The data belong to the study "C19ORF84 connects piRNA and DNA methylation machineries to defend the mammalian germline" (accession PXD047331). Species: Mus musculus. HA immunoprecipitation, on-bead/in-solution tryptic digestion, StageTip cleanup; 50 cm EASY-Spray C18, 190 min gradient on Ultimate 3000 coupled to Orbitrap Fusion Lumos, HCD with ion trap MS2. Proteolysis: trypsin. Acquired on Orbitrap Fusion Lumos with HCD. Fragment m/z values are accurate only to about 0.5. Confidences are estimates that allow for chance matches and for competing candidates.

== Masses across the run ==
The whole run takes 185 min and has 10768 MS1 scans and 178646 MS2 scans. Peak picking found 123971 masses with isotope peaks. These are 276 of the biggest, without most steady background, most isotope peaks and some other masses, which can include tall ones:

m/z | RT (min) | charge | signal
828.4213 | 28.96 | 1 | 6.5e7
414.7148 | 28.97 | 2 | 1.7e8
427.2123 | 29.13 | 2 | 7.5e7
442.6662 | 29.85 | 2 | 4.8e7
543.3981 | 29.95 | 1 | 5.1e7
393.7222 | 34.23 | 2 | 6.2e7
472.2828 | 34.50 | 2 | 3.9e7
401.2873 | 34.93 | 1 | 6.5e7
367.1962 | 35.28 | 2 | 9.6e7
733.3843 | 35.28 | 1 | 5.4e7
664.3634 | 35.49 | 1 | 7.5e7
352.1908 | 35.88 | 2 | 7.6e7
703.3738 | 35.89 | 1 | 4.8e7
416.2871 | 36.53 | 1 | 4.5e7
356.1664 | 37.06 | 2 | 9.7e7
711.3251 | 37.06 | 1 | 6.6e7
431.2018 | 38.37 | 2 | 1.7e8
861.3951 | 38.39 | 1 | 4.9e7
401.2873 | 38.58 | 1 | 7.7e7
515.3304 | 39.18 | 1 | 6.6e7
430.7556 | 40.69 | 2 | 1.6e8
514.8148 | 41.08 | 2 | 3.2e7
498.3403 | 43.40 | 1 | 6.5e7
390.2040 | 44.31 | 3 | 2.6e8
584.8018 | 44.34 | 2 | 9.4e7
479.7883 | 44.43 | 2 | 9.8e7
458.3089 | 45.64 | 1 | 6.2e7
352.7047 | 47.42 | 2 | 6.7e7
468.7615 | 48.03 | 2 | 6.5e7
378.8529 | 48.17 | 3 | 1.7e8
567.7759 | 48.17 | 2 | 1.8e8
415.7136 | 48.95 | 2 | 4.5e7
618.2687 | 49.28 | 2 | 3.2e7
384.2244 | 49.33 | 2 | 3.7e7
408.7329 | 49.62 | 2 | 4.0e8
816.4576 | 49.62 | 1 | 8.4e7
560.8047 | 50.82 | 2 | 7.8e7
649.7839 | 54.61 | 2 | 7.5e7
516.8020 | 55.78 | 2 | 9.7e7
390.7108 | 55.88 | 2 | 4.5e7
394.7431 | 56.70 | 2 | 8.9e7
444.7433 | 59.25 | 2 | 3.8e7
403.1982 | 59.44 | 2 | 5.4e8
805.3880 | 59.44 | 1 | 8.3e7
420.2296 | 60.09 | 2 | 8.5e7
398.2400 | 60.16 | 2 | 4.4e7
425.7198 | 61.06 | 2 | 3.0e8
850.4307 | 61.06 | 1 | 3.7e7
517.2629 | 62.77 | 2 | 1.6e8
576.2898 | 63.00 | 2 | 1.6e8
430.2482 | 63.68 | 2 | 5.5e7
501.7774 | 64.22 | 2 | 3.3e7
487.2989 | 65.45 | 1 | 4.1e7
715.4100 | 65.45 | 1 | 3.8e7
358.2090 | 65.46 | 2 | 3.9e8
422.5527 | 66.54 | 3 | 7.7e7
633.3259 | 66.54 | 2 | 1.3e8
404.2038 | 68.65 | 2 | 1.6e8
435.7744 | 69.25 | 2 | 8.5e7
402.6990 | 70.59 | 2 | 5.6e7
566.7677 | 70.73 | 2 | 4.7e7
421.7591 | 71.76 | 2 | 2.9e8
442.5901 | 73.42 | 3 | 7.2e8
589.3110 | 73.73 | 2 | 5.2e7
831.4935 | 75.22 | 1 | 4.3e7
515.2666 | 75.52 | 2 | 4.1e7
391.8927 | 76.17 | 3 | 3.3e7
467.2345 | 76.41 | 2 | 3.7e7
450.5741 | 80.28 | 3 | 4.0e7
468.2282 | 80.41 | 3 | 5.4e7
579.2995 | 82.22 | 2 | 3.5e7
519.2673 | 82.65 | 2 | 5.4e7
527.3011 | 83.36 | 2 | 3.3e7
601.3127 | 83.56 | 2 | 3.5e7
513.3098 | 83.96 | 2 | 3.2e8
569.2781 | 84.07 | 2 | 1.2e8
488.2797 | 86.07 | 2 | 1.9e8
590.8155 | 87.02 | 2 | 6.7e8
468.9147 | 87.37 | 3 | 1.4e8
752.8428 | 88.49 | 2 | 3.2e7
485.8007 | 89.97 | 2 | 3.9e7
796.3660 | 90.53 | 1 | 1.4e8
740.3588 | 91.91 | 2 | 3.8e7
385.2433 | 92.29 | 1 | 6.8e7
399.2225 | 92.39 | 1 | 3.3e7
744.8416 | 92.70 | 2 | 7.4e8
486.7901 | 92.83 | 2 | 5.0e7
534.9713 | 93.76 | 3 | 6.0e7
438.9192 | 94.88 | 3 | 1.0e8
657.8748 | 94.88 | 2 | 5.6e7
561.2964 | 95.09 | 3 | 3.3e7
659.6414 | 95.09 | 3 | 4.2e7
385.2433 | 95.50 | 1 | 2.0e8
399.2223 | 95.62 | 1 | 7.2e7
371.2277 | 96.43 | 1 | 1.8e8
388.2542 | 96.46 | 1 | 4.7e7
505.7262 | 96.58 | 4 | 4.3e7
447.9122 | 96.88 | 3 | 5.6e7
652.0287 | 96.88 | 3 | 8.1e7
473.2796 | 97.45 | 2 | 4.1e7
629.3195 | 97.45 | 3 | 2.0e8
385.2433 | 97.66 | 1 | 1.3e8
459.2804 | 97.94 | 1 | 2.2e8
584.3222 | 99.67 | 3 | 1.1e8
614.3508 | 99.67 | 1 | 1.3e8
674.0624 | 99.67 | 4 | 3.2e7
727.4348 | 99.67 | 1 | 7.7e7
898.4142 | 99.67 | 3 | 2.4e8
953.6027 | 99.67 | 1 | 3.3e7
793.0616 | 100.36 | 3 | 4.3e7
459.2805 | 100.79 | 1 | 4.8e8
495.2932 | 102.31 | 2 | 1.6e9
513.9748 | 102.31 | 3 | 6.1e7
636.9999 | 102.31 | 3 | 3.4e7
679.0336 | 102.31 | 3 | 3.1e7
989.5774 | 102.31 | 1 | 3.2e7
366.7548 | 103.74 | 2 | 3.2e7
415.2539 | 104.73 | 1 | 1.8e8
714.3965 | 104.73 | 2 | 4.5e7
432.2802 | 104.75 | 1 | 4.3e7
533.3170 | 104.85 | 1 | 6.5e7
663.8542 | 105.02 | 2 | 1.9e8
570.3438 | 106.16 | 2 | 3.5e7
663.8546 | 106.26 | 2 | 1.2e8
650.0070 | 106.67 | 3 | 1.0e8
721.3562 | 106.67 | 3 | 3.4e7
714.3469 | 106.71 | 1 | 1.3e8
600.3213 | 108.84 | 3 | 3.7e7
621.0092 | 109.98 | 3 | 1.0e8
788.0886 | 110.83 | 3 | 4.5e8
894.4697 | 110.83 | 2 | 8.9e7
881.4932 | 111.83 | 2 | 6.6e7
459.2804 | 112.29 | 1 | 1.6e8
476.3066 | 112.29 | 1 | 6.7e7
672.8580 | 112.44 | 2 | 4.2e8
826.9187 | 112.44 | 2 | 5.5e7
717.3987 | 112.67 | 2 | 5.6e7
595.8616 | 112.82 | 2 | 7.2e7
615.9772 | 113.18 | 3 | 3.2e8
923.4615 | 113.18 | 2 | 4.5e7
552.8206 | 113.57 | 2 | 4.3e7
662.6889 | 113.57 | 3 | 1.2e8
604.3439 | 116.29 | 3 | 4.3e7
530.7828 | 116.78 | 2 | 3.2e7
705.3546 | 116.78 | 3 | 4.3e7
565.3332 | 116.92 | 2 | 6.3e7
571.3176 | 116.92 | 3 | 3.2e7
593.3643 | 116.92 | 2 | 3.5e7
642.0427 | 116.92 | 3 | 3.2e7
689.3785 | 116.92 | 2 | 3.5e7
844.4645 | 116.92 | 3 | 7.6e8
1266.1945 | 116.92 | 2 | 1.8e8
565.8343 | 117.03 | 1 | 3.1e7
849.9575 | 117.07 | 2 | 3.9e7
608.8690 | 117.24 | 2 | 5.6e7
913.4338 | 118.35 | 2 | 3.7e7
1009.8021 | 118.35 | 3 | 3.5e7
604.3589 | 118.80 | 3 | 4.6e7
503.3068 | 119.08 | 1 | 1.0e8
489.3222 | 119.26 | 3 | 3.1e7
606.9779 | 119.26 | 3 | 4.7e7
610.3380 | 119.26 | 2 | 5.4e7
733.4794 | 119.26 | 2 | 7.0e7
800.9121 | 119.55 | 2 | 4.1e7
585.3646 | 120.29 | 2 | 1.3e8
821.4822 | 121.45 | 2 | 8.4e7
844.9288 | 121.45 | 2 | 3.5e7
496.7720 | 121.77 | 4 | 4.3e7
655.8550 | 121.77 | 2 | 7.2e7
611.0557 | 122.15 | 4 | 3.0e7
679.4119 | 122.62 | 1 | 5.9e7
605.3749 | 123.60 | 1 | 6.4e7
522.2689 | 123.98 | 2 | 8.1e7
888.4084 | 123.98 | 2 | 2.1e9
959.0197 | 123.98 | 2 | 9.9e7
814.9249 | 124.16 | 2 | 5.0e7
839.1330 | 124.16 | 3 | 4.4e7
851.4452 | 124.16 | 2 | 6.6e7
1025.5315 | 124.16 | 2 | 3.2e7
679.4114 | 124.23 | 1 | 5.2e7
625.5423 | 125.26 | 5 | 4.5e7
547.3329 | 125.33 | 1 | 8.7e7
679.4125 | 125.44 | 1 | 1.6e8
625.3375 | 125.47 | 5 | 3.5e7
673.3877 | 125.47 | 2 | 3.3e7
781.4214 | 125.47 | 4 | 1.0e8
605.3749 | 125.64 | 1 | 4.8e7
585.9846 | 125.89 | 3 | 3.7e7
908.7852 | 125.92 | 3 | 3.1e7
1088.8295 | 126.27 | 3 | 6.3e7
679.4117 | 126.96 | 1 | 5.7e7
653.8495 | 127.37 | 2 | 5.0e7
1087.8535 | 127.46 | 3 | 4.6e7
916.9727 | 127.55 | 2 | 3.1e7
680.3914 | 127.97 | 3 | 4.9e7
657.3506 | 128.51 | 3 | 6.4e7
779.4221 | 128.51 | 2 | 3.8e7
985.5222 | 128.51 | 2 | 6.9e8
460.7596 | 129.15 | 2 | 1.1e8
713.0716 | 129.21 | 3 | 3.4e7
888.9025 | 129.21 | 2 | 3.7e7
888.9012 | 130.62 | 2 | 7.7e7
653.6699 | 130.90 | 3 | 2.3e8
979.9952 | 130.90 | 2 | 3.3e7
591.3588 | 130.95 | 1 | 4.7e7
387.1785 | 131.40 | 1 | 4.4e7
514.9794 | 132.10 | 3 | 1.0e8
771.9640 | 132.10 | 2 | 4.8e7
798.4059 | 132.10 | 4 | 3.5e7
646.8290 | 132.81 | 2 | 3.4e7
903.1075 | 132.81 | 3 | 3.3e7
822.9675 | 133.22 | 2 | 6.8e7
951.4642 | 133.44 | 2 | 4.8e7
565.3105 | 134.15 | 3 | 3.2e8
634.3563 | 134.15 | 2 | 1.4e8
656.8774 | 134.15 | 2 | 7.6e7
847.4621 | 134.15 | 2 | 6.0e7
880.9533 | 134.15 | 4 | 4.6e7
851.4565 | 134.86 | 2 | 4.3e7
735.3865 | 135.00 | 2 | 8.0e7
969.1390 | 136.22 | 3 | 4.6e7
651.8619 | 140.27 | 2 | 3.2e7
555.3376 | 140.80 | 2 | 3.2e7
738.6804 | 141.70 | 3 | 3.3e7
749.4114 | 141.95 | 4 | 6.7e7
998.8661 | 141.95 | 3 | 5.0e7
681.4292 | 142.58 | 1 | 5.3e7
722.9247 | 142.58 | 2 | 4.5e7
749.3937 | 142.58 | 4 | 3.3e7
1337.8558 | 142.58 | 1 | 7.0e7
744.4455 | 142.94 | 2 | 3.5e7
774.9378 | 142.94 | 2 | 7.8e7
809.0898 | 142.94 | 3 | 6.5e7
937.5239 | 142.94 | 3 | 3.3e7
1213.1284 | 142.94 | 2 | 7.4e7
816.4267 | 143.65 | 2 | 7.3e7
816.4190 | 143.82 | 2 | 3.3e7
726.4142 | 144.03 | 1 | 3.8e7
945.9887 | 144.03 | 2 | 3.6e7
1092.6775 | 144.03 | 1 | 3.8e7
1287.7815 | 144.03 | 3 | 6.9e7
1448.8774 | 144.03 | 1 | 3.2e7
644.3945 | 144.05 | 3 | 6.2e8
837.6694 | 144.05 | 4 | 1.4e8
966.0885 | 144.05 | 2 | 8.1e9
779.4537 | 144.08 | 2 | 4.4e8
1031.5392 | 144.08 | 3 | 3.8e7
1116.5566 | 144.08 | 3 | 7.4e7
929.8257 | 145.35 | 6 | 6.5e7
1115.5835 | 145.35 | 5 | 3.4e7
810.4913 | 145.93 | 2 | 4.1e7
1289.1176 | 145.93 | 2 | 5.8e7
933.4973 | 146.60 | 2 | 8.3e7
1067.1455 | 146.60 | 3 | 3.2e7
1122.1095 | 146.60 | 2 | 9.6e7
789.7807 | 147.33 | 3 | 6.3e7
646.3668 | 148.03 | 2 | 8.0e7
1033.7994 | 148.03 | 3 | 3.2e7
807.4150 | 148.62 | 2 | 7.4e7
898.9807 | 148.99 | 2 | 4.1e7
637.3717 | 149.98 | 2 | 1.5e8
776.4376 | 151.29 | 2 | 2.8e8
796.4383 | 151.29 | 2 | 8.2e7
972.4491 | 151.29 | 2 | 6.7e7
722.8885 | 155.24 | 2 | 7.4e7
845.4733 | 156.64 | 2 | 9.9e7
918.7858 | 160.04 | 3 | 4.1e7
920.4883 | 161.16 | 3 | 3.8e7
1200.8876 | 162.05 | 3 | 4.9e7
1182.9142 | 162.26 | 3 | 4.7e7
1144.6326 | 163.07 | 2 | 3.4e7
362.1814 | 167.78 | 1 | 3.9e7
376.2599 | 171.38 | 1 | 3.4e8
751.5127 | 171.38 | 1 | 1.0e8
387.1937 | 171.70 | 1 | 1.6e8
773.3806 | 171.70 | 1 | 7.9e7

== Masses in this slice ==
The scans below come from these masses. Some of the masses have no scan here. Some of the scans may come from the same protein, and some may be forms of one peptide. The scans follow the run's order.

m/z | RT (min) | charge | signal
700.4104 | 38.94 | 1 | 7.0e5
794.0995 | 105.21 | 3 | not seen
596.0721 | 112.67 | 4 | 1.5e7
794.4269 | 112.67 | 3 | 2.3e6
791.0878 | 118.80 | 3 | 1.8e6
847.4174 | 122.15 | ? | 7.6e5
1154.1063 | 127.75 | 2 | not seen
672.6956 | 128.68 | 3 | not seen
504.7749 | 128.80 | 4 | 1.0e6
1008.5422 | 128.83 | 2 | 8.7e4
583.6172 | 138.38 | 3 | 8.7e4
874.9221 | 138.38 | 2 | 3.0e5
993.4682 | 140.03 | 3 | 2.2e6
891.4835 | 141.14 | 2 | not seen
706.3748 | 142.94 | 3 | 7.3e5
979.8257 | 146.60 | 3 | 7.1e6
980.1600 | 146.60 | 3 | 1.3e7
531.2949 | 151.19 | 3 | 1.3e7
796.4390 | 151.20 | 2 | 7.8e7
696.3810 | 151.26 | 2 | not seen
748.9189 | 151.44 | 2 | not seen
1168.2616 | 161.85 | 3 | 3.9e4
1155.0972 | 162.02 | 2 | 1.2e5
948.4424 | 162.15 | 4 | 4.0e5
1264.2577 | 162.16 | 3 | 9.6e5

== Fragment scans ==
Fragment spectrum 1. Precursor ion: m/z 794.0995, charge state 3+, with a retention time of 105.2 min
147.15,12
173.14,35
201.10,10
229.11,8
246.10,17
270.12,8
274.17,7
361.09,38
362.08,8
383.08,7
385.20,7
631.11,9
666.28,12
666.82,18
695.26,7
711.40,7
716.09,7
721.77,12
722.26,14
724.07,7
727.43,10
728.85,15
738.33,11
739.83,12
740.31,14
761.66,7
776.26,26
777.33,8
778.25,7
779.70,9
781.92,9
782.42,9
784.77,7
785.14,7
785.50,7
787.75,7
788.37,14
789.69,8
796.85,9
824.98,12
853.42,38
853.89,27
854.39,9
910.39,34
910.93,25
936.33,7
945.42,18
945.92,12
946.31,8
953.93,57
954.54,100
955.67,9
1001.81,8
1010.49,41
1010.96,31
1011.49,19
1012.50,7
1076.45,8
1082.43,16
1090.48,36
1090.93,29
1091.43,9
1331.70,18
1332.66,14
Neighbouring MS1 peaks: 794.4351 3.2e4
What each peak is: y1 +K 147.15; y6 711.40; y11 1331.70; y11(2+) 666.82; y12(2+) +F 740.31; y13(2+) +I 796.85; y14(2+) +G 824.98; y15(2+) +G 853.42; y16(2+) +N 910.39; y17(2+) +S 953.93; y18(2+) +L 1010.49; y19(2+) +C(cam) 1090.48; y19(3+) 727.43; b2 +SL 201.10; b3 +C(cam) 361.09; y18-H2O(2+) 1001.81; a2 173.14; prec-H2O(3+) 788.37; b3 13C 362.08; y11 13C 1332.66
Ranking: {"SLC(cam)LSNGGIFPETHRPLLLQK": "99%"}
Source protein: Mesoderm-specific transcript protein (Mest, Q07646)

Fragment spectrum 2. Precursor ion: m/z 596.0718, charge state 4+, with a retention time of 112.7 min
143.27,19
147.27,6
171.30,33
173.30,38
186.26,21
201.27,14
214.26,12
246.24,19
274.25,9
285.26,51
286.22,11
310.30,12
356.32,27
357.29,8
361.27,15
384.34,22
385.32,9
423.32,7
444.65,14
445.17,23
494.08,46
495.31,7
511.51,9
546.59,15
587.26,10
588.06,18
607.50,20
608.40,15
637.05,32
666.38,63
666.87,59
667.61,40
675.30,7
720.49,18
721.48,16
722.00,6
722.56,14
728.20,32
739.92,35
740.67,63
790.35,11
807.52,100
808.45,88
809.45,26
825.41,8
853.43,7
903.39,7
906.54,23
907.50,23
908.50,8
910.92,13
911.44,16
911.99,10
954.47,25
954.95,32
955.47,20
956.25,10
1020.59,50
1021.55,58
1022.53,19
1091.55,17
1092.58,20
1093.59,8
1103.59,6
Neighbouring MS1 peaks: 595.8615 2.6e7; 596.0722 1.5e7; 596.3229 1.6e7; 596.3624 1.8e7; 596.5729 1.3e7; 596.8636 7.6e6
Relative to scan 1, the neutral mass is about 0.98 Da heavier. The peaks in common include that scan's b2, b3, y1, y11(2+), y12(2+), y14(2+) and y15(2+).
What each peak is: y1 +K 147.27; y6(2+) 356.32; y11(2+) 666.38; y11(3+) 444.65; y12(2+) +F 739.92; y14(2+) +GI 825.41; y15(2+) +G 853.43; y16(2+) +N(deam) 911.44; y17(2+) +S 954.95; y17(3+) 637.05; y19(2+) +C(cam)L 1091.55; b2 +SL 201.27; b3 +C(cam) 361.27; b8 790.35; b9 +I 903.39; a2 173.30
Ranking: {"SLC(cam)LSN(deam)GGIFPETHRPLLLQK": "85%", "something else": "15%"}
Source protein: Mesoderm-specific transcript protein (Mest, Q07646)

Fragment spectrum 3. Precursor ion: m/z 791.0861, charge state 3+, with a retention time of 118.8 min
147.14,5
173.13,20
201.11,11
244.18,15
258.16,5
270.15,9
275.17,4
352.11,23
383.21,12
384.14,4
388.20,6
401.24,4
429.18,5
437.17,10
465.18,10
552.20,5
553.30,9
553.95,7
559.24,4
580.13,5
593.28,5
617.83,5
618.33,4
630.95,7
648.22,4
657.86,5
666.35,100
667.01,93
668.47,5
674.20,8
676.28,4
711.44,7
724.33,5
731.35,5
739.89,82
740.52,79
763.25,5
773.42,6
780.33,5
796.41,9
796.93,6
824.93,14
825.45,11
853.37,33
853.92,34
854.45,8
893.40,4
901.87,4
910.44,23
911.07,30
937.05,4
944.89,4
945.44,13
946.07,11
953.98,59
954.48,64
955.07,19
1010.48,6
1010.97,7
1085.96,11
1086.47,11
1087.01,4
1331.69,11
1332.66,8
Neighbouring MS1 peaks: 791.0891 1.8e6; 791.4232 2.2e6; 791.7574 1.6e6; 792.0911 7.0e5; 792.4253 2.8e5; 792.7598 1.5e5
Against scan 1, the neutral mass is about 9.04 Da lighter. The peaks in common include scan 1's y1, y6, y11, y12(2+), y13(2+), y14(2+), y16(2+) and y18(2+). Moved by the same mass, divided by the ion's charge: that scan's b3 to 352.11, y19(2+) to 1085.96.
What each peak is: y1 +K 147.14; y2 +Q 275.17; y3 +L 388.20; y6 +PLL 711.44; y9(2+) +THR 553.30; y10(2+) +E 617.83; y11 +P 1331.69; y12(2+) +F 739.89; y13(2+) +I 796.41; y14(2+) +G 824.93; y15(2+) +G 853.92; y16(2+) +N 910.44; y17(2+) +S 954.48; y18(2+) +L 1010.48; y18(3+) 674.20; y19(2+) +C(triox) 1085.96; b2 +SL 201.11; b3 +C(triox) 352.11; b4 +L 465.18; b5 +S 552.20; b8 +NGG 780.33; b9 +I 893.40; y2-NH3 258.16; b6-H2O 648.22; b8-NH3 763.25; a2 173.13; a4 437.17; y11(2+) or b6 666.35; y11 13C 1332.66
Ranking: {"SLC(triox)LSNGGIFPETHRPLLLQK": "90%"}
Source protein: Mesoderm-specific transcript protein (Mest, Q07646)

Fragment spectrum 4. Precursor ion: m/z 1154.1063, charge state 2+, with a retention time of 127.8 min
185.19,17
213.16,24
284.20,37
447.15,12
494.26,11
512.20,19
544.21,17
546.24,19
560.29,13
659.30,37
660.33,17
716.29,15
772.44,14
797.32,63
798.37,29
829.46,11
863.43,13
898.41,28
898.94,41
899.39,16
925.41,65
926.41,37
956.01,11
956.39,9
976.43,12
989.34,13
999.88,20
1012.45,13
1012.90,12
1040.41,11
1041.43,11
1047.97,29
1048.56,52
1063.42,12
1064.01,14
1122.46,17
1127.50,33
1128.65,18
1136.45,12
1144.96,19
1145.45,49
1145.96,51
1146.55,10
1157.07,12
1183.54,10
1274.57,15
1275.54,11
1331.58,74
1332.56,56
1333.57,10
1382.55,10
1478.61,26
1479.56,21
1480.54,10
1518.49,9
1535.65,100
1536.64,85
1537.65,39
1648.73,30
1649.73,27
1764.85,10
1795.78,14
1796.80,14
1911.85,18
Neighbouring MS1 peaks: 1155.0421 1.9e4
What each peak is: y3 +HQY 447.15; y4 +P 544.21; y6 +PR 797.32; y7 +K 925.41; y8 +D 1040.41; y9 +S 1127.50; y10 +F 1274.57; y11 +G 1331.58; y12 +F 1478.61; y13 +G 1535.65; y14 +L 1648.73; y15 +F 1795.78; y15(2+) 898.94; y16(2+) +D 956.01; y17(2+) +L 1012.45; y18(2+) +A 1047.97; b2 +VI 213.16; b3 +A 284.20; b5 +LD 512.20; b6 +F 659.30; b7 +L 772.44; b8 +G 829.46; b9 +F 976.43; b13 1382.55; b5-H2O 494.26; a2 185.19; prec-H2O(2+) 1145.45; prec-NH3(2+) 1145.96; b6 13C 660.33; y6 13C 798.37; y7 13C 926.41; y9 13C 1128.65; y10 13C 1275.54; y11 13C 1332.56; y12 13C 1479.56; y13 13C 1536.64; y14 13C 1649.73; y15 13C 1796.80
Ranking: {"VIALDFLGFGFSDKPRPHQY": "90%"}
Source protein: Mesoderm-specific transcript protein (Mest, Q07646)

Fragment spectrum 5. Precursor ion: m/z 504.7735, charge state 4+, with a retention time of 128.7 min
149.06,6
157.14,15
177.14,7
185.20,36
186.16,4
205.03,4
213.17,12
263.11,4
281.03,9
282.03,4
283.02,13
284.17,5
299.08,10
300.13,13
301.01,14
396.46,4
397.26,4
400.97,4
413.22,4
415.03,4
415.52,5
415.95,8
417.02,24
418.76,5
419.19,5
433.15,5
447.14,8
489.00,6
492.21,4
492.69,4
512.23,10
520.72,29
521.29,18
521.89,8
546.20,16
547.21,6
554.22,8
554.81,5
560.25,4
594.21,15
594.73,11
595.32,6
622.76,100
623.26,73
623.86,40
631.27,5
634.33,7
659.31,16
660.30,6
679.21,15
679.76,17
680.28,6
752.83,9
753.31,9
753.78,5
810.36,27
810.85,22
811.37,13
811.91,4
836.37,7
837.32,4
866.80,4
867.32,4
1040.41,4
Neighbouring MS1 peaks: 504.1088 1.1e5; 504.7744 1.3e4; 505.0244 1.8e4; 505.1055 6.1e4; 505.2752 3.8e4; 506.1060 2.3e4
Compared with scan 4, the neutral mass is about 291.13 Da lighter. Recurring here: scan 4's b2, b5 and b6. Shifted by that mass, divided by the ion's charge: scan 4's y9 to 836.37 (y7 here), y11 to 1040.41 (y9 here), y15(2+) to 753.31 (y13(2+) here), y16(2+) to 810.36 (y14(2+) here), y17(2+) to 866.80 (y15(2+) here).
What each peak is: y3(2+) +RPH 205.03; y7 836.37; y7(2+) 418.76; y8(2+) +F 492.21; y9 +G 1040.41; y9(2+) 520.72; y10(2+) +F 594.21; y11(2+) +G 622.76; y12(2+) +L 679.76; y13(2+) +F 753.31; y14(2+) +D 810.36; y15(2+) +L 866.80; b2 +VI 213.17; b5 +ALD 512.23; b6 +F 659.31; a2 185.20; b6 13C 660.30; y7 13C 837.32
Ranking: {"VIALDFLGFGFSDKPRPH": "99%"}
Source protein: Mesoderm-specific transcript protein (Mest, Q07646)

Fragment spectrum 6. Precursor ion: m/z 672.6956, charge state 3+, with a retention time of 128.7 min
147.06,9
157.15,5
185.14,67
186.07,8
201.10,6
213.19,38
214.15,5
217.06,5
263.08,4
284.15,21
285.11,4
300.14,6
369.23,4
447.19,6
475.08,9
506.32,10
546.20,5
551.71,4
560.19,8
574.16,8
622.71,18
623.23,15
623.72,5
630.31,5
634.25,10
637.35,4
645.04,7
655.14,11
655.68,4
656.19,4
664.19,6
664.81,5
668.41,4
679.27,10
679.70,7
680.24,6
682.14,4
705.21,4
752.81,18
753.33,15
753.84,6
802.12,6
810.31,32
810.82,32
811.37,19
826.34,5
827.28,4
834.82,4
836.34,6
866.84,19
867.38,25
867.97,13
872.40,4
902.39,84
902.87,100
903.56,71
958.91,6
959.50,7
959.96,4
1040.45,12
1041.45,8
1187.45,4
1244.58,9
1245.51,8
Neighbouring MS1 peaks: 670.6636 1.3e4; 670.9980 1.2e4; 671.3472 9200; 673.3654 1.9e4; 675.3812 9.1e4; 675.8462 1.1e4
The same neutral mass as scan 5, in a different charge state and at about the same time. Shared peaks include that scan's b2, y7, y9, y11(2+), y12(2+), y13(2+) and y14(2+).
What each peak is: y4 506.32; y7 +SDK 836.34; y9 +GF 1040.45; y10 +F 1187.45; y11 +G 1244.58; y11(2+) 622.71; y12(2+) +L 679.27; y13(2+) +F 752.81; y14(2+) +D 810.82; y15(2+) +L 867.38; y16(2+) +A 902.87; y17(2+) +I 958.91; b2 +VI 213.19; b3 +A 284.15; a2 185.14; a4 369.23; y5 or b12(2+) 634.25; y9 13C 1041.45; y11 13C 1245.51
Ranking: {"VIALDFLGFGFSDKPRPH": "99%"}
Source protein: Mesoderm-specific transcript protein (Mest, Q07646)

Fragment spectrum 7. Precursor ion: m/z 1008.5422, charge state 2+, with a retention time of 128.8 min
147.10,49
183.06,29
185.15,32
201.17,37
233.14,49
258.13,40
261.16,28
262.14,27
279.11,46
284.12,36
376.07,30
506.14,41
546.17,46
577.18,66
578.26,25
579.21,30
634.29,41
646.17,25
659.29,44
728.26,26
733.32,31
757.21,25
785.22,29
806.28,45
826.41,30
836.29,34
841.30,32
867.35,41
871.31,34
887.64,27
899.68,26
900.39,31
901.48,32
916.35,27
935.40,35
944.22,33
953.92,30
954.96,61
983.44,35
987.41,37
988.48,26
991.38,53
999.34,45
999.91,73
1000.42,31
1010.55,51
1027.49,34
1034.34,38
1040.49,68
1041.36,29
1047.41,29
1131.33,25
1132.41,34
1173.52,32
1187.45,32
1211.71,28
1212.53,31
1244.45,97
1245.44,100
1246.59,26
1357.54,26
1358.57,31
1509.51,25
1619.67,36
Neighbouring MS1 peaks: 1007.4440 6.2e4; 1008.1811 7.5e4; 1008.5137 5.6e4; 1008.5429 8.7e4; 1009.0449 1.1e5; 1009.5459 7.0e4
The same neutral mass as scan 6, in a different charge state and at about the same time. The peaks in common include scan 6's b3, y4, y7, y9, y10, y11 and y15(2+).
What each peak is: y4 506.14; y5 +K 634.29; y7 +SD 836.29; y8 +F 983.44; y9 +G 1040.49; y10 +F 1187.45; y11 +G 1244.45; y12 +L 1357.54; y14 +DF 1619.67; y15(2+) +L 867.35; b3 +VIA 284.12; b6 +LDF 659.29; a2 185.15; prec-H2O(2+) 999.34; y9 13C 1041.36
Ranking: {"VIALDFLGFGFSDKPRPH": "99%"}
Source protein: Mesoderm-specific transcript protein (Mest, Q07646)

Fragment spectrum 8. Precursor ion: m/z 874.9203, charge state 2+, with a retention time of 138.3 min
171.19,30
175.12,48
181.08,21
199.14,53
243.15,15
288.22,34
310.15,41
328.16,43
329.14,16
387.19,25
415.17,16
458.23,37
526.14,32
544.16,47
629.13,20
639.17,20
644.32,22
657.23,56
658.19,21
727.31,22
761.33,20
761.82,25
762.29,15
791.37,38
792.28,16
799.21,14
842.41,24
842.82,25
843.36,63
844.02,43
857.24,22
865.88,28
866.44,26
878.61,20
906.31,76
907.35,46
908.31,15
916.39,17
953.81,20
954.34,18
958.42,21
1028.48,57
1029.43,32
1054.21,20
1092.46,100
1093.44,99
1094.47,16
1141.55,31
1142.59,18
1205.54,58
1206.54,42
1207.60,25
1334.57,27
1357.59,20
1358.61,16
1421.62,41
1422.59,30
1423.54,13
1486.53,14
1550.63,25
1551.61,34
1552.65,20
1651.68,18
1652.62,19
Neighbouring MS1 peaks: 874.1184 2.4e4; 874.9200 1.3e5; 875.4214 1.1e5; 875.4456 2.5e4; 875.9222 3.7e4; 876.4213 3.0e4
What each peak is: y1 +R 175.12; y2 +I 288.22; y3 +V 387.19; y4 +A 458.23; y5 +W 644.32; y6 +M(ox) 791.37; y7 +D 906.31; y8 +W 1092.46; y9 +L 1205.54; y10 +E 1334.57; y11 +S 1421.62; y12 +E 1550.63; y13 +T 1651.68; b2 +PT 199.14; b3 +E 328.16; b4 +S 415.17; b5 +E 544.16; b6 +L 657.23; b7 +W 843.36; b8 +D 958.42; b2-H2O 181.08; b3-H2O 310.15; b5-H2O 526.14; b6-H2O 639.17; a2 171.19; prec-H2O(2+) 865.88; b6 13C 658.19; y6 13C 792.28; y7 13C 907.35; y9 13C 1206.54; y11 13C 1422.59; y13 13C 1652.62
Ranking: {"PTESELWDM(ox)WAVIR": "99%"}
Source protein: Mesoderm-specific transcript protein (Mest, Q07646)

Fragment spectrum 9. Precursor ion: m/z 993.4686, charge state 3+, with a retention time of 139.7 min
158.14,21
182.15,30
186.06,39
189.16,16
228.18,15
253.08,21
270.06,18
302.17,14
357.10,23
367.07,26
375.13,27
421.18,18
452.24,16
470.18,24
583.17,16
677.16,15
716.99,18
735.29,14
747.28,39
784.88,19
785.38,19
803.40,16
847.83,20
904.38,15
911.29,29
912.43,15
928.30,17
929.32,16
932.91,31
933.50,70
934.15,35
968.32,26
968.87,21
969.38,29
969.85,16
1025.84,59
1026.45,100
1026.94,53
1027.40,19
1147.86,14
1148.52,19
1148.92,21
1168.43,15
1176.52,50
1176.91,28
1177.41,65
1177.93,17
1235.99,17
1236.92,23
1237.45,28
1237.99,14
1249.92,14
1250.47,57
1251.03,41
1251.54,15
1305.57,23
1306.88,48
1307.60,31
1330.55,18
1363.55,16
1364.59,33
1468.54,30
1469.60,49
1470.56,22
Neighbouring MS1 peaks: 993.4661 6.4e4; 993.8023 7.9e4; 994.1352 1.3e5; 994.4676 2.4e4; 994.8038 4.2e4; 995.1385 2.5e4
What each peak is: y1 +Y 182.15; y2 +A 253.08; y3 +N 367.07; y8 928.30; b2 +ST 189.16; b4 +VS 375.13; b11 1168.43; b12 +H 1305.57; b13 +Y 1468.54; b13(2+) 735.29; b15(2+) +PQ 847.83; b16(2+) +L 904.38; b17(2+) +E 968.87; b18(2+) +D 1026.45; b20(2+) +PM(ox) 1148.52; b21(2+) +G 1176.52; b21(3+) 784.88; b22(2+) +F 1250.47; b23(2+) +L 1306.88; b24(2+) +N 1363.55; y8-NH3 911.29; b3-H2O 270.06; b4-H2O 357.10; b5-H2O 470.18; b6-H2O 583.17; a8 803.40; b19(3+) or y18(3+) 716.99; y8-NH3 13C 912.43
Ranking: {"STVSILDDHISHYPQLEDPM(ox)GFLNAY": "90%", "STVSILDDHISHYPQLEDP(ox)MGFLNAY": "5%"}
Source protein: Mesoderm-specific transcript protein (Mest, Q07646)

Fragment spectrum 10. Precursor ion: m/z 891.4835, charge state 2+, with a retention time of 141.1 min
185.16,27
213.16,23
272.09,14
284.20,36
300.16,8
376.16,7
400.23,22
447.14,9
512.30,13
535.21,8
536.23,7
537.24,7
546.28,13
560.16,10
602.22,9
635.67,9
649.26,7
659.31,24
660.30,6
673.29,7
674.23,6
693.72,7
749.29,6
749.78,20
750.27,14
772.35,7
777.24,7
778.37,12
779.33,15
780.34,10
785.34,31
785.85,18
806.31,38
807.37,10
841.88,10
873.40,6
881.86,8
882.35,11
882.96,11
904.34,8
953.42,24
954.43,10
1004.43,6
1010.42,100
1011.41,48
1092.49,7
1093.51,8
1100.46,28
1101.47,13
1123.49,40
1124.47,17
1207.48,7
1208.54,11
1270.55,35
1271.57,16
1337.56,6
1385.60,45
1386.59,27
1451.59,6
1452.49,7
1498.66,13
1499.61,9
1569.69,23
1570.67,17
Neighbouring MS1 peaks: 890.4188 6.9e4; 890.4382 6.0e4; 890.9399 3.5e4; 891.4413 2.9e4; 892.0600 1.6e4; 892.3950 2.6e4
Relative to scan 5, the neutral mass is about 234.11 Da lighter. The peaks in common include that scan's b2, b5 and b6. Shifted by that mass, divided by the ion's charge: that scan's y7 to 602.22 (y5 here), y9 to 806.31 (y7 here), y14(2+) to 693.72 (y12(2+) here), y15(2+) to 749.78 (y13(2+) here).
What each peak is: y2 +PR 272.09; y3 +K 400.23; y5 +SD 602.22; y6 +F 749.29; y7 +G 806.31; y8 +F 953.42; y9 +G 1010.42; y10 +L 1123.49; y11 +F 1270.55; y11(2+) 635.67; y12 +D 1385.60; y12(2+) 693.72; y13 +L 1498.66; y13(2+) 749.78; y14 +A 1569.69; y14(2+) 785.34; y15(2+) +I 841.88; b2 +VI 213.16; b3 +A 284.20; b5 +LD 512.30; b6 +F 659.31; b7 +L 772.35; a2 185.16; prec-H2O(2+) 882.35; b6 13C 660.30; y7 13C 807.37; y8 13C 954.43; y9 13C 1011.41; y10 13C 1124.47; y11 13C 1271.57; y12 13C 1386.59; y13 13C 1499.61; y14 13C 1570.67
Ranking: {"VIALDFLGFGFSDKPR": "99%"}
Source protein: Mesoderm-specific transcript protein (Mest, Q07646)

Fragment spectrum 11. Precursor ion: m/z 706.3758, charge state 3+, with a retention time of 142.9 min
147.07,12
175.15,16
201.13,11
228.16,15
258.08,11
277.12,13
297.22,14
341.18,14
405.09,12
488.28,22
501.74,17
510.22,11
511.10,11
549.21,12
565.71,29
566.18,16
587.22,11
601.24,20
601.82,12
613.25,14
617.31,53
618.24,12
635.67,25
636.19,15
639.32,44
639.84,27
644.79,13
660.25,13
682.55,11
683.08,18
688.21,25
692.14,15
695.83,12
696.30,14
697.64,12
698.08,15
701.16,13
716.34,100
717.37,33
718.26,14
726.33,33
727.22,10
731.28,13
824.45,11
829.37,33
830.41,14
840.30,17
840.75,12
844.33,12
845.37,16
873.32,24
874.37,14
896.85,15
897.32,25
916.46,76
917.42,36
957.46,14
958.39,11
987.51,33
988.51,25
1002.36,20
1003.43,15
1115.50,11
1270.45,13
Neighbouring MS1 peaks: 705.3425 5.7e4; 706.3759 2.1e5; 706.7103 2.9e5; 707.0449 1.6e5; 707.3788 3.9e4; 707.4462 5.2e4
What each peak is: y1 +R 175.15; y3(2+) +LL 201.13; y4 +S 488.28; y5 +E 617.31; y6 +V 716.34; y7 +I 829.37; y8 +S 916.46; y9 +A 987.51; y10 +Q 1115.50; y12(2+) +FE 696.30; b5 613.25; b6 +I 726.33; b7 +F 873.32; b8 +E 1002.36; b8(2+) 501.74; b9(2+) +Q 565.71; b10(2+) +A 601.24; b11(2+) +S 644.79; a7 845.37; y5 13C 618.24; y6 13C 717.37; b6 13C 727.22; y7 13C 830.41; b7 13C 874.37; y8 13C 917.42; y9 13C 988.51; b8 13C 1003.43
Ranking: {"PHQYSIFEQASIVESLLR": "99%"}
Source protein: Mesoderm-specific transcript protein (Mest, Q07646)

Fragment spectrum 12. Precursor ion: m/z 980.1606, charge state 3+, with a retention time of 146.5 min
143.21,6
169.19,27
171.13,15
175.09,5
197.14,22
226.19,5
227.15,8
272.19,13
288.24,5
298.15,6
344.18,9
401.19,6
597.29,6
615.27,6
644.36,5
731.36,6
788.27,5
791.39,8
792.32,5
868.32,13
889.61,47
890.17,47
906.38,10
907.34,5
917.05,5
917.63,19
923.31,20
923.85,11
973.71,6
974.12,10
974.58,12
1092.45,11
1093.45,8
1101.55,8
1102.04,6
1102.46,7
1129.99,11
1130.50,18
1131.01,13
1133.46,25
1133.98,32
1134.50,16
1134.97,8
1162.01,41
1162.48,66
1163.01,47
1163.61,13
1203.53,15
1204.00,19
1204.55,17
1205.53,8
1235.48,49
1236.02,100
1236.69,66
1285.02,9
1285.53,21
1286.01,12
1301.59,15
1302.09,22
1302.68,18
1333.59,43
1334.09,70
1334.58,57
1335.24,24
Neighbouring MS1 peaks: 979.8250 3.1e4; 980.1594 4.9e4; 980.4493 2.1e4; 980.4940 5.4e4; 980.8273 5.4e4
What each peak is: y1 +R 175.09; y2 +I 288.24; y6 791.39; y7 +D 906.38; y8 +W 1092.45; y10 +EL 1334.58; y18(2+) 1133.98; y19(2+) +G 1162.48; y20(2+) +F 1236.02; y21(2+) +V 1285.53; y22(2+) +P 1334.09; y22(3+) 889.61; b2 +GL 171.13; b3 +T 272.19; b6 +PVF 615.27; b17(2+) 923.85; b6-H2O 597.29; a2 143.21; prec-H2O(3+) 974.12; y6 13C 792.32; y7 13C 907.34; y8 13C 1093.45
Ranking: {"GLTPVFGPYTRPTESELWDM(ox)WAVIR via the M+1 peak": "99%"}
Source protein: Mesoderm-specific transcript protein (Mest, Q07646)

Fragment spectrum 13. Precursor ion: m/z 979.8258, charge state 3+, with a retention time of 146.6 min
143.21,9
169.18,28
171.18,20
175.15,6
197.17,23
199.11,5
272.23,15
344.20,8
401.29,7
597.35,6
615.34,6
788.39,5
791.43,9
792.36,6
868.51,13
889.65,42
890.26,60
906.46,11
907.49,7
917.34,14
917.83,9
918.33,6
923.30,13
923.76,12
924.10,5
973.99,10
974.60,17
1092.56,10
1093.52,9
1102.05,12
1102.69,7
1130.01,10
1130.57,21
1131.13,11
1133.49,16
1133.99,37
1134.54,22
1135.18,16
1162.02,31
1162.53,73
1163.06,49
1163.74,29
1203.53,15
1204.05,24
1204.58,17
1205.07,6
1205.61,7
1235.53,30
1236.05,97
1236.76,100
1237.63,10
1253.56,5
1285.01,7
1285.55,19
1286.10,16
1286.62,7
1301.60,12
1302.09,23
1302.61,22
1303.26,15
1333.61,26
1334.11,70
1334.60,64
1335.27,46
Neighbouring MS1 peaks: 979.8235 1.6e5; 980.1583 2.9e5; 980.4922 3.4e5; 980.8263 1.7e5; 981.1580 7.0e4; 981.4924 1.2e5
Against scan 8, the neutral mass is about 1188.63 Da heavier. The peaks in common include that scan's y1, y6, y7, y8 and y10.
What each peak is: y1 +R 175.15; y6 791.43; y7 +D 906.46; y8 +W 1092.56; y10 +EL 1334.60; y18(2+) 1133.99; y19(2+) +G 1162.53; y20(2+) +F 1236.05; y21(2+) +V 1285.55; y22(2+) +P 1334.11; y22(3+) 889.65; b2 +GL 171.18; b3 +T 272.23; b6 +PVF 615.34; b17(2+) 923.76; b6-H2O 597.35; a2 143.21; prec-H2O(3+) 973.99; y6 13C 792.36; y7 13C 907.49
Ranking: {"GLTPVFGPYTRPTESELWDM(ox)WAVIR": "99%"}
Source protein: Mesoderm-specific transcript protein (Mest, Q07646)

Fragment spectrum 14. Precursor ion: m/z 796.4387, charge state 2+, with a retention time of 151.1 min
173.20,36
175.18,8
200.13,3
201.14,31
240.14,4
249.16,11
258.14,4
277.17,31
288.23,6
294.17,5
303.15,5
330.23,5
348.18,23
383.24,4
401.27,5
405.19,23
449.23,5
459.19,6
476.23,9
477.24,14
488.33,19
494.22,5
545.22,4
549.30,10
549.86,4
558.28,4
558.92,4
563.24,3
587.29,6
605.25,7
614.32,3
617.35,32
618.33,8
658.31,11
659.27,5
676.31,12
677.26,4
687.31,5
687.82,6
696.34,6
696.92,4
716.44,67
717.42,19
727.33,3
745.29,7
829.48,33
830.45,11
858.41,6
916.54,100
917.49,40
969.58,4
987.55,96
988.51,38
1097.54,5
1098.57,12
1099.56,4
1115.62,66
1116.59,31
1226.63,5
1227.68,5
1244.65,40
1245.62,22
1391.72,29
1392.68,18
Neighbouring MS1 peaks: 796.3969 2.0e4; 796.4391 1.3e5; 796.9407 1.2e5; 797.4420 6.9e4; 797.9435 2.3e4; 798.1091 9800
Against scan 11, this peptide measures about 525.24 Da lighter. The peaks in common include that scan's y4, y5, y6, y7, y8, y9, y10 and y12(2+). Moved by the same mass: that scan's b6 to 201.14 (b2 here), b7 to 348.18 (b3 here), b8 to 477.24 (b4 here).
What each peak is: y1 +R 175.18; y2 +L 288.23; y3 +L 401.27; y4 +S 488.33; y5 +E 617.35; y6 +V 716.44; y7 +I 829.48; y8 +S 916.54; y9 +A 987.55; y9(2+) 494.22; y10 +Q 1115.62; y10(2+) 558.28; y11 +E 1244.65; y12 +F 1391.72; y12(2+) 696.34; b2 +SI 201.14; b3 +F 348.18; b4 +E 477.24; b5 +Q 605.25; b6 +A 676.31; y3-H2O 383.24; y9-H2O 969.58; y10-H2O 1097.54; y10-NH3 1098.57; y10-H2O(2+) 549.30; y11-H2O 1226.63; b3-H2O 330.23; b4-H2O 459.19; b5-H2O 587.29; b6-H2O 658.31; b7-H2O 745.29; b8-H2O 858.41; a2 173.20; a4 449.23; y5 13C 618.33; b6 13C 677.26; y6 13C 717.42; y7 13C 830.45; y8 13C 917.49; y9 13C 988.51; y10-NH3 13C 1099.56; y10 13C 1116.59; y11 13C 1245.62; y12 13C 1392.68
Ranking: {"SIFEQASIVESLLR": "99%"}
Source protein: Mesoderm-specific transcript protein (Mest, Q07646)

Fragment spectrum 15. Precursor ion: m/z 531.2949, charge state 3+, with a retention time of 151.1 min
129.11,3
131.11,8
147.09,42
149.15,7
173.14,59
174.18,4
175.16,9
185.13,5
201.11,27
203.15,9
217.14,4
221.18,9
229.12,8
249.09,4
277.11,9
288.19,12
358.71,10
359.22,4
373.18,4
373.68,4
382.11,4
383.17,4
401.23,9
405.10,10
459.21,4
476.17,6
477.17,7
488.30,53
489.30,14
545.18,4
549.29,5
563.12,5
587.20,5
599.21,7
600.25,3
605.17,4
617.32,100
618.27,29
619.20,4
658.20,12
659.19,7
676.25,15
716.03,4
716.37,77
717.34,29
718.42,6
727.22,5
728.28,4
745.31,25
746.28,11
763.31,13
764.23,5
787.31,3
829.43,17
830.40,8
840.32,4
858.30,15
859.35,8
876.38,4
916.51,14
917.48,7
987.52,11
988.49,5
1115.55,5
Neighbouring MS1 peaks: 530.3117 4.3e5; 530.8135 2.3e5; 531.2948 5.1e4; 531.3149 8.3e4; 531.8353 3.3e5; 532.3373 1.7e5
Same neutral mass as scan 14, at another charge and at about the same time. Shared peaks include that scan's y3, y4, y5, y6, y7, y8, y9 and y10.
What each peak is: y1 +R 175.16; y2 +L 288.19; y3 +L 401.23; y4 +S 488.30; y5 +E 617.32; y6 +V 716.37; y6(2+) 358.71; y7 +I 829.43; y8 +S 916.51; y9 +A 987.52; y10 +Q 1115.55; b2 +SI 201.11; b4 +FE 477.17; b5 +Q 605.17; b6 +A 676.25; b7 +S 763.31; b7(2+) 382.11; b8 +I 876.38; y5-H2O 599.21; y10-H2O(2+) 549.29; b6-H2O 658.20; b7-H2O 745.31; b7-H2O(2+) 373.18; b8-H2O 858.30; a2 173.14; y4 13C 489.30; y5 13C 618.27; y6 13C 717.34; b7-H2O 13C 746.28; b7 13C 764.23; y7 13C 830.40; y8 13C 917.48; y9 13C 988.49
Ranking: {"SIFEQASIVESLLR": "99%"}
Source protein: Mesoderm-specific transcript protein (Mest, Q07646)

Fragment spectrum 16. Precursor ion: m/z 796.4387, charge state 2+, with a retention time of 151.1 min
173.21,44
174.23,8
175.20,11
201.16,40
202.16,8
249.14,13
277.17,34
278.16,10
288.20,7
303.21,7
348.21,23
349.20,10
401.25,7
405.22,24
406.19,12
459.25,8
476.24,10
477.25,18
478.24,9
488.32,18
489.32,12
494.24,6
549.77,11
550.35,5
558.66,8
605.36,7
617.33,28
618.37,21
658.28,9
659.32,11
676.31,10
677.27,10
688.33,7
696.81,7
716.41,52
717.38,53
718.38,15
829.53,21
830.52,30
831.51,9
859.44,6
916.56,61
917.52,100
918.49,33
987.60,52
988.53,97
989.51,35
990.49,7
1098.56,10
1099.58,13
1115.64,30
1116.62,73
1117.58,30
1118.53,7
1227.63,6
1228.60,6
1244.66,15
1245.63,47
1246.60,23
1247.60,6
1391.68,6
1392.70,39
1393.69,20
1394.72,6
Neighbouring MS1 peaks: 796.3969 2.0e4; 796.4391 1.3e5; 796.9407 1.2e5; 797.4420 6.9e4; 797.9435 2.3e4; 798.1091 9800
Same precursor as scan 14 and at about the same time. Shared peaks include scan 14's y6, y7, y8, y9, y9(2+), y10, y11 and y12.
What each peak is: y1 +R 175.20; y2 +L 288.20; y3 +L 401.25; y4 +S 488.32; y5 +E 617.33; y6 +V 716.41; y7 +I 829.53; y8 +S 916.56; y9 +A 987.60; y9(2+) 494.24; y10 +Q 1115.64; y11 +E 1244.66; y12 +F 1391.68; b2 +SI 201.16; b3 +F 348.21; b4 +E 477.25; b5 +Q 605.36; b6 +A 676.31; y10-NH3 1098.56; y11-NH3 1227.63; b4-H2O 459.25; b6-H2O 658.28; b6-NH3 659.32; b8-NH3 859.44; a2 173.21; y11-NH3 13C 1228.60
Ranking: {"SIFEQASIVESLLR": "99%"}
Source protein: Mesoderm-specific transcript protein (Mest, Q07646)

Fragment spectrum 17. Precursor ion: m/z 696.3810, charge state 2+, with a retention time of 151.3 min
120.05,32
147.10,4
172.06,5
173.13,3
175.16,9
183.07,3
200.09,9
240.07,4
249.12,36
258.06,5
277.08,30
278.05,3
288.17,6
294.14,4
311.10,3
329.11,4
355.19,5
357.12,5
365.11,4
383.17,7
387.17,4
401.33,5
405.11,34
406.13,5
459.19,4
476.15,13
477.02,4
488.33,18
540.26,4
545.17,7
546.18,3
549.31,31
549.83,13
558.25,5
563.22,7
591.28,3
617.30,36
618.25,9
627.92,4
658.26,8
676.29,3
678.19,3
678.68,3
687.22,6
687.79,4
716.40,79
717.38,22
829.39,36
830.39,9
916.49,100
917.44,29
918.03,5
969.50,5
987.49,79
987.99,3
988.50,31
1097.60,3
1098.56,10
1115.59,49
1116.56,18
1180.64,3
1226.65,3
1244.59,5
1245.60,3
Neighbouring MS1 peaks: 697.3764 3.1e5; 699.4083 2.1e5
Compared with scan 14, this peptide measures about 200.12 Da lighter. Recurring here: scan 14's y5, y6, y7, y8, y9, y10, y10(2+) and y11. Moved by the same mass: that scan's b4 to 277.08 (b2 here), b5 to 405.11 (b3 here), b6 to 476.15 (b4 here).
What each peak is: y1 +R 175.16; y2 +L 288.17; y3 +L 401.33; y4 +S 488.33; y5 +E 617.30; y6 +V 716.40; y7 +I 829.39; y8 +S 916.49; y9 +A 987.49; y10 +Q 1115.59; y10(2+) 558.25; y11 +E 1244.59; b2 +FE 277.08; b3 +Q 405.11; b4 +A 476.15; b5 +S 563.22; b6 +I 676.29; y3-H2O 383.17; y9-H2O 969.50; y10-H2O 1097.60; y10-NH3 1098.56; y10-H2O(2+) 549.31; y11-H2O 1226.65; b3-H2O 387.17; b4-NH3 459.19; b5-H2O 545.17; b6-H2O 658.26; a2 249.12; b3 13C 406.13; b4 13C 477.02; y5 13C 618.25; y6 13C 717.38; y7 13C 830.39; y8 13C 917.44; y10 13C 1116.56; y11 13C 1245.60
Ranking: {"FEQASIVESLLR": "99%"}
Source protein: Mesoderm-specific transcript protein (Mest, Q07646)

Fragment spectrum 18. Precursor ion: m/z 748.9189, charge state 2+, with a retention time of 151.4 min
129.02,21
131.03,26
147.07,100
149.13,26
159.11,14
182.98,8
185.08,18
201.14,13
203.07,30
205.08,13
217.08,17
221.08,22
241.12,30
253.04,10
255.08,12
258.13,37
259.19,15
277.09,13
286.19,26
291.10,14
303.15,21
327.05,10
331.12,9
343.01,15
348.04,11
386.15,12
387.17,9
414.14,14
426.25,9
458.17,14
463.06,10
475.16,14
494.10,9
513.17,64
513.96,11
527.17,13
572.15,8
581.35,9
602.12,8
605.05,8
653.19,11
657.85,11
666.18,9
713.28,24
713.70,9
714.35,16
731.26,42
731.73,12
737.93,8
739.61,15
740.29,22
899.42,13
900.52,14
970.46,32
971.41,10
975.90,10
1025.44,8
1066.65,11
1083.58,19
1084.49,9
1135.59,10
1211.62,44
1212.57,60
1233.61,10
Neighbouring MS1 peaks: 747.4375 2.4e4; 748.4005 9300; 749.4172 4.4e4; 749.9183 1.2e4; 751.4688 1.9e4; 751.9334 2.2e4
What each peak is: y2 +HF 303.15; y4 +PI 513.17; y6 +SI 713.28; y8 +SV 899.42; y9 +A 970.46; y10 +L 1083.58; y12 +GA 1211.62; b2 +WV 286.19; b3 +G 343.01; b4 +A 414.14; b5 +L 527.17; a2 258.13; a4 386.15; y9 13C 971.41; y10 13C 1084.49
Ranking: {"WVGALASVSIPIHF": "99%"}
Source protein: Mesoderm-specific transcript protein (Mest, Q07646)

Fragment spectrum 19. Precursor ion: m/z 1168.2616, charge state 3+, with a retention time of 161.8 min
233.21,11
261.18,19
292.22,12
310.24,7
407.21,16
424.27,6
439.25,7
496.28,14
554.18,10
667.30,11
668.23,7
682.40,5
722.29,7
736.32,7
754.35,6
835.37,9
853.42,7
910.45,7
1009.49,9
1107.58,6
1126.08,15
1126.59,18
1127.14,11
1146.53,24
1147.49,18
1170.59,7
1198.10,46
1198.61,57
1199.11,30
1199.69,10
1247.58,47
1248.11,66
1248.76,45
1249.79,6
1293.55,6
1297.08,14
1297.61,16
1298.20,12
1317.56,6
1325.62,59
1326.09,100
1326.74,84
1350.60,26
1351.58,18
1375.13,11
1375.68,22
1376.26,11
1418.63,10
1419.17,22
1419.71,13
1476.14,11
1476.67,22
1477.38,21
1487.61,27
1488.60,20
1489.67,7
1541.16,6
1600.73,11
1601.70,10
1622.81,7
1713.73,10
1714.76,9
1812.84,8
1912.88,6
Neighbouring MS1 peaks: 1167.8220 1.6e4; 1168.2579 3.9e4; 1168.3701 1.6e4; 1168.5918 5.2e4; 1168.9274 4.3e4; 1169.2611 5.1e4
What each peak is: y2 +YK 310.24; y3 +W 496.28; y9 1146.53; y10 +F 1293.55; y11 +G 1350.60; y12 +H 1487.61; y13 +L 1600.73; y14 +L 1713.73; y15 +V 1812.84; y19(2+) 1126.08; y21(2+) +GS 1198.10; y22(2+) +V 1248.11; y23(2+) +V 1297.61; y24(2+) +G 1326.09; y25(2+) +V 1375.68; y26(2+) +S 1419.17; y27(2+) +D 1476.67; b2 +IF 261.18; b3 +Y 424.27; b5 +QD 667.30; b6 +S 754.35; b7 +V 853.42; b8 +G 910.45; b9 +V 1009.49; y2-H2O 292.22; b3-NH3 407.21; b6-H2O 736.32; b7-H2O 835.37; a2 233.21; y9 13C 1147.49; y11 13C 1351.58; y12 13C 1488.60; y13 13C 1601.70; y14 13C 1714.76
Ranking: {"IFYQDSVGVVGSPEIVVLLHGFPTSSYDWYK": "99%"}
Source protein: Mesoderm-specific transcript protein (Mest, Q07646)

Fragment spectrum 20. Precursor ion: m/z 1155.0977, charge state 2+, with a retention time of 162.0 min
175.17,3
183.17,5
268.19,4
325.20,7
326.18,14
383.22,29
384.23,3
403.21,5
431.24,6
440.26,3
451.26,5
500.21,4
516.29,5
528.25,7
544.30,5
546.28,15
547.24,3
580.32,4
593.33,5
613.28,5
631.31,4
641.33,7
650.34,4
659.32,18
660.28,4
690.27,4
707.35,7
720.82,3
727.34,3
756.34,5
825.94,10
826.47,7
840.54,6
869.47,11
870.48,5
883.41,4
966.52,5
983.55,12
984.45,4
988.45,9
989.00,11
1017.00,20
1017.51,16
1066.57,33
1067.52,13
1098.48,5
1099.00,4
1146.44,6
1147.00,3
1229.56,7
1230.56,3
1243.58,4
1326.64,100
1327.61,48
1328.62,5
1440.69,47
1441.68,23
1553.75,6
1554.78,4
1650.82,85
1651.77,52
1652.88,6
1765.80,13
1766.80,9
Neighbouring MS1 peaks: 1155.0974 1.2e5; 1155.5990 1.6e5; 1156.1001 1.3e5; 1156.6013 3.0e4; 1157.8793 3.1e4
What each peak is: y1 +R 175.17; y3 +LY 451.26; y4 +E 580.32; y6 +FL 840.54; y8 +PE 1066.57; y9 +Y 1229.56; y10 +P 1326.64; y11 +N 1440.69; y11(2+) 720.82; y12 +I 1553.75; y13 +P 1650.82; y13(2+) 825.94; y14 +D 1765.80; y14(2+) 883.41; y16(2+) +PL 989.00; y17(2+) +G 1017.00; y18(2+) +Y 1098.48; b4 431.24; b5 +L 544.30; b6 +D 659.32; b7 +P 756.34; b8 +I 869.47; b9 +N 983.55; b11 +PY 1243.58; b6-H2O 641.33; b9-NH3 966.52; a4 403.21; a5 516.29; a6 631.31; b6 13C 660.28; b8 13C 870.48; b9 13C 984.45; y8 13C 1067.52; y9 13C 1230.56; y10 13C 1327.61; y11 13C 1441.68; y12 13C 1554.78; y13 13C 1651.77; y14 13C 1766.80
Ranking: {"IYGPLDPINPYPEFLELYR": "99%"}
Source protein: Mesoderm-specific transcript protein (Mest, Q07646)

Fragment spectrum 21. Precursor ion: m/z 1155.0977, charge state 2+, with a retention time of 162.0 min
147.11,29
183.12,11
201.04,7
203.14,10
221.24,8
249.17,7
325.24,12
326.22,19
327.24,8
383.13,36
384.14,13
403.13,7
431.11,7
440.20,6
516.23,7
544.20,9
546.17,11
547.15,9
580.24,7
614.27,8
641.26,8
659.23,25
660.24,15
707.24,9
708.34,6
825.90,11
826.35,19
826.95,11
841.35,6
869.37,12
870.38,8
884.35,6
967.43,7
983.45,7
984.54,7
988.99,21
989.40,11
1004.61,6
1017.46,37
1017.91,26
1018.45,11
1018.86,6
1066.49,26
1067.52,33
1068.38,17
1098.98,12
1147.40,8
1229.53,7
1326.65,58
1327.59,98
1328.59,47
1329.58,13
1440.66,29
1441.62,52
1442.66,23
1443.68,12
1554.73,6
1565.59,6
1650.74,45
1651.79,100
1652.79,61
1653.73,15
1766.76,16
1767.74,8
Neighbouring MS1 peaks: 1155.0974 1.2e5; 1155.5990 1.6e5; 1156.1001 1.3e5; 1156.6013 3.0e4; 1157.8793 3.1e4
Same precursor as scan 20 and at about the same time. Recurring here: that scan's y9, y10, y11, y13, y13(2+), y16(2+), y17(2+) and y18(2+).
What each peak is: y4 580.24; y8 1066.49; y9 +Y 1229.53; y10 +P 1326.65; y11 +N 1440.66; y13 +PI 1650.74; y13(2+) 826.35; y16(2+) +PLD 988.99; y17(2+) +G 1017.46; y18(2+) +Y 1098.98; b4 431.11; b5 +L 544.20; b6 +D 659.23; b8 +PI 869.37; b9 +N 983.45; b6-H2O 641.26; a2 249.17; a4 403.13; a5 516.23; a8 841.35; b8 13C 870.38
Ranking: {"IYGPLDPINPYPEFLELYR": "99%"}
Source protein: Mesoderm-specific transcript protein (Mest, Q07646)

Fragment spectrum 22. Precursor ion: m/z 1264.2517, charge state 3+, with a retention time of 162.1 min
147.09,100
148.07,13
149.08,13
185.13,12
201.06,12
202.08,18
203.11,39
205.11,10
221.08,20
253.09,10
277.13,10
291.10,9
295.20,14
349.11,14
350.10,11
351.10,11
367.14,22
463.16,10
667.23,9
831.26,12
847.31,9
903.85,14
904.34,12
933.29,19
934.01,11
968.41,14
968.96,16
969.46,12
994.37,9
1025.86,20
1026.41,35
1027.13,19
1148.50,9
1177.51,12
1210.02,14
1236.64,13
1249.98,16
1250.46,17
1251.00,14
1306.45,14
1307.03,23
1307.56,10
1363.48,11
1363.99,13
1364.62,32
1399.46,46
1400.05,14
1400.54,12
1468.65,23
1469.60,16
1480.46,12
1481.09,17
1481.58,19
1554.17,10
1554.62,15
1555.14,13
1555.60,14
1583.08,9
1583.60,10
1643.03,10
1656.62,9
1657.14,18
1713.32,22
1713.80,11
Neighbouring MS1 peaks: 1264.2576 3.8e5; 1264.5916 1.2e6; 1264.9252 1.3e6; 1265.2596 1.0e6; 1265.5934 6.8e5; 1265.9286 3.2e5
Relative to scan 9, this peptide measures about 812.35 Da heavier. Shared peaks include scan 9's b13, b16(2+), b17(2+), b18(2+), b20(2+), b22(2+), b23(2+) and b24(2+). Shifted by that mass, divided by the ion's charge: scan 9's b21(2+) to 1583.08 (b28(2+) here), y1 to 994.37 (y8 here).
What each peak is: y2 +SF 253.09; y3 +N 367.14; y8 994.37; b13 1468.65; b15(2+) +PQ 847.31; b16(2+) +L 904.34; b17(2+) +E 968.96; b18(2+) +D 1026.41; b20(2+) +PM(ox) 1148.50; b22(2+) +GF 1250.46; b23(2+) +L 1307.03; b24(2+) +N 1363.99; b25(2+) +A 1399.46; b25(3+) 933.29; b27(2+) +YM(ox) 1554.62; b28(2+) +G 1583.08; b29(2+) +F 1656.62; y3-H2O 349.11; y4-NH3 463.16; y6-NH3 667.23; y7 or b8 831.26; y25(2+) or b26(2+) 1480.46; b13 13C 1469.60
Ranking: {"STVSILDDHISHYPQLEDPM(ox)GFLNAYM(ox)GFINSF": "99%"}
Source protein: Mesoderm-specific transcript protein (Mest, Q07646)

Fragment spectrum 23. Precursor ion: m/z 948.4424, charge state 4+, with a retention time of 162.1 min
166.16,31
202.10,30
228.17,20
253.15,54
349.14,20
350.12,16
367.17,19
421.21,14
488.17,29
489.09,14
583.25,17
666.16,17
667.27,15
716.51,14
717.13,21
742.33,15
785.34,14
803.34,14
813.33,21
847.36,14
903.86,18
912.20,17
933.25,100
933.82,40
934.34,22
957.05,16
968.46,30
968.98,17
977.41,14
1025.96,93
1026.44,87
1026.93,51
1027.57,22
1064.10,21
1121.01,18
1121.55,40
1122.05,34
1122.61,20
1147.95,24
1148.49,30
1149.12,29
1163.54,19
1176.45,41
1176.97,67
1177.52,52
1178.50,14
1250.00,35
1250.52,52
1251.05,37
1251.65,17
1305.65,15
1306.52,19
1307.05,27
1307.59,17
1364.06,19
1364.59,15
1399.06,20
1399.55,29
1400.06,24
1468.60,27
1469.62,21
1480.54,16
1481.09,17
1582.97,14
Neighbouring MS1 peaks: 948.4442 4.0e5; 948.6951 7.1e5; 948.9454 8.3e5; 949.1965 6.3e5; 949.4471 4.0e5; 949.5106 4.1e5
The same neutral mass as scan 22, in a different charge state and at about the same time. Recurring here: that scan's b22(2+), b23(2+), b24(2+), b25(2+), b25(3+), b28(2+), y2 and y3.
What each peak is: y1 +F 166.16; y2 +S 253.15; y3 +N 367.17; b5 488.17; b7 +LD 716.51; b12 1305.65; b13 +Y 1468.60; b15(2+) +PQ 847.36; b18(2+) +LED 1026.44; b20(2+) +PM(ox) 1148.49; b21(2+) +G 1176.97; b22(2+) +F 1250.52; b23(2+) +L 1307.05; b24(2+) +N 1364.06; b25(2+) +A 1399.55; b25(3+) 933.25; b28(2+) +YM(ox)G 1582.97; y3-H2O 349.14; y8-NH3 977.41; b6-H2O 583.25; a8 803.34; y7-H2O or b8-H2O 813.33; b9 or b17(2+) 968.46; y25(2+) or b26(2+) 1480.54; b13 13C 1469.62
Ranking: {"STVSILDDHISHYPQLEDPM(ox)GFLNAYM(ox)GFINSF": "99%"}
Source protein: Mesoderm-specific transcript protein (Mest, Q07646)

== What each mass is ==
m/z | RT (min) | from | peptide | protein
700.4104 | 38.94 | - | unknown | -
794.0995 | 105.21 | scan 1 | SLC(cam)LSNGGIFPETHRPLLLQK | Mest
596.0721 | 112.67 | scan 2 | SLC(cam)LSN(deam)GGIFPETHRPLLLQK | Mest
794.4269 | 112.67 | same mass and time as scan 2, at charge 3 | SLC(cam)LSN(deam)GGIFPETHRPLLLQK | Mest
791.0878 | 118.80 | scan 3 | SLC(triox)LSNGGIFPETHRPLLLQK | Mest
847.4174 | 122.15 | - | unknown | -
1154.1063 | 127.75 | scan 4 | VIALDFLGFGFSDKPRPHQY | Mest
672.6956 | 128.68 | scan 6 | VIALDFLGFGFSDKPRPH | Mest
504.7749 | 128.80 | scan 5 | VIALDFLGFGFSDKPRPH | Mest
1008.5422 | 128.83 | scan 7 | VIALDFLGFGFSDKPRPH | Mest
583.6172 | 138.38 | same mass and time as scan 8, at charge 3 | PTESELWDM(ox)WAVIR | Mest
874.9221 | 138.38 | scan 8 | PTESELWDM(ox)WAVIR | Mest
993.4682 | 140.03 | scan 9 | STVSILDDHISHYPQLEDPM(ox)GFLNAY (site uncertain) | Mest
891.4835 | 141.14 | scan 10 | VIALDFLGFGFSDKPR | Mest
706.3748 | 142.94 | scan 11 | PHQYSIFEQASIVESLLR | Mest
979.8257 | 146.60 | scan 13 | GLTPVFGPYTRPTESELWDM(ox)WAVIR | Mest
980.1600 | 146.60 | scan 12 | GLTPVFGPYTRPTESELWDM(ox)WAVIR via the M+1 peak | Mest
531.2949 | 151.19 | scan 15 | SIFEQASIVESLLR | Mest
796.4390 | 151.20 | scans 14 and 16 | SIFEQASIVESLLR | Mest
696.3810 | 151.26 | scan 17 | FEQASIVESLLR | Mest
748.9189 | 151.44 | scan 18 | WVGALASVSIPIHF | Mest
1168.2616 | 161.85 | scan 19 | IFYQDSVGVVGSPEIVVLLHGFPTSSYDWYK | Mest
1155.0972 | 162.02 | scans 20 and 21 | IYGPLDPINPYPEFLELYR | Mest
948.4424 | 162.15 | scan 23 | STVSILDDHISHYPQLEDPM(ox)GFLNAYM(ox)GFINSF | Mest
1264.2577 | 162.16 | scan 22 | STVSILDDHISHYPQLEDPM(ox)GFLNAYM(ox)GFINSF | Mest

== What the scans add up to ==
- Scans 1, 2, 3, 4, 5, 6, 7, 8, 9, 10, 11, 12, 13, 14, 15, 16, 17, 18, 19, 20, 21, 22 and 23: 14 peptides of Mesoderm-specific transcript protein (Mest, Q07646). These scans cover residues 57-87, 99-132, 172-192, 216-240, 265-297 and 303-335 of its 335 residues.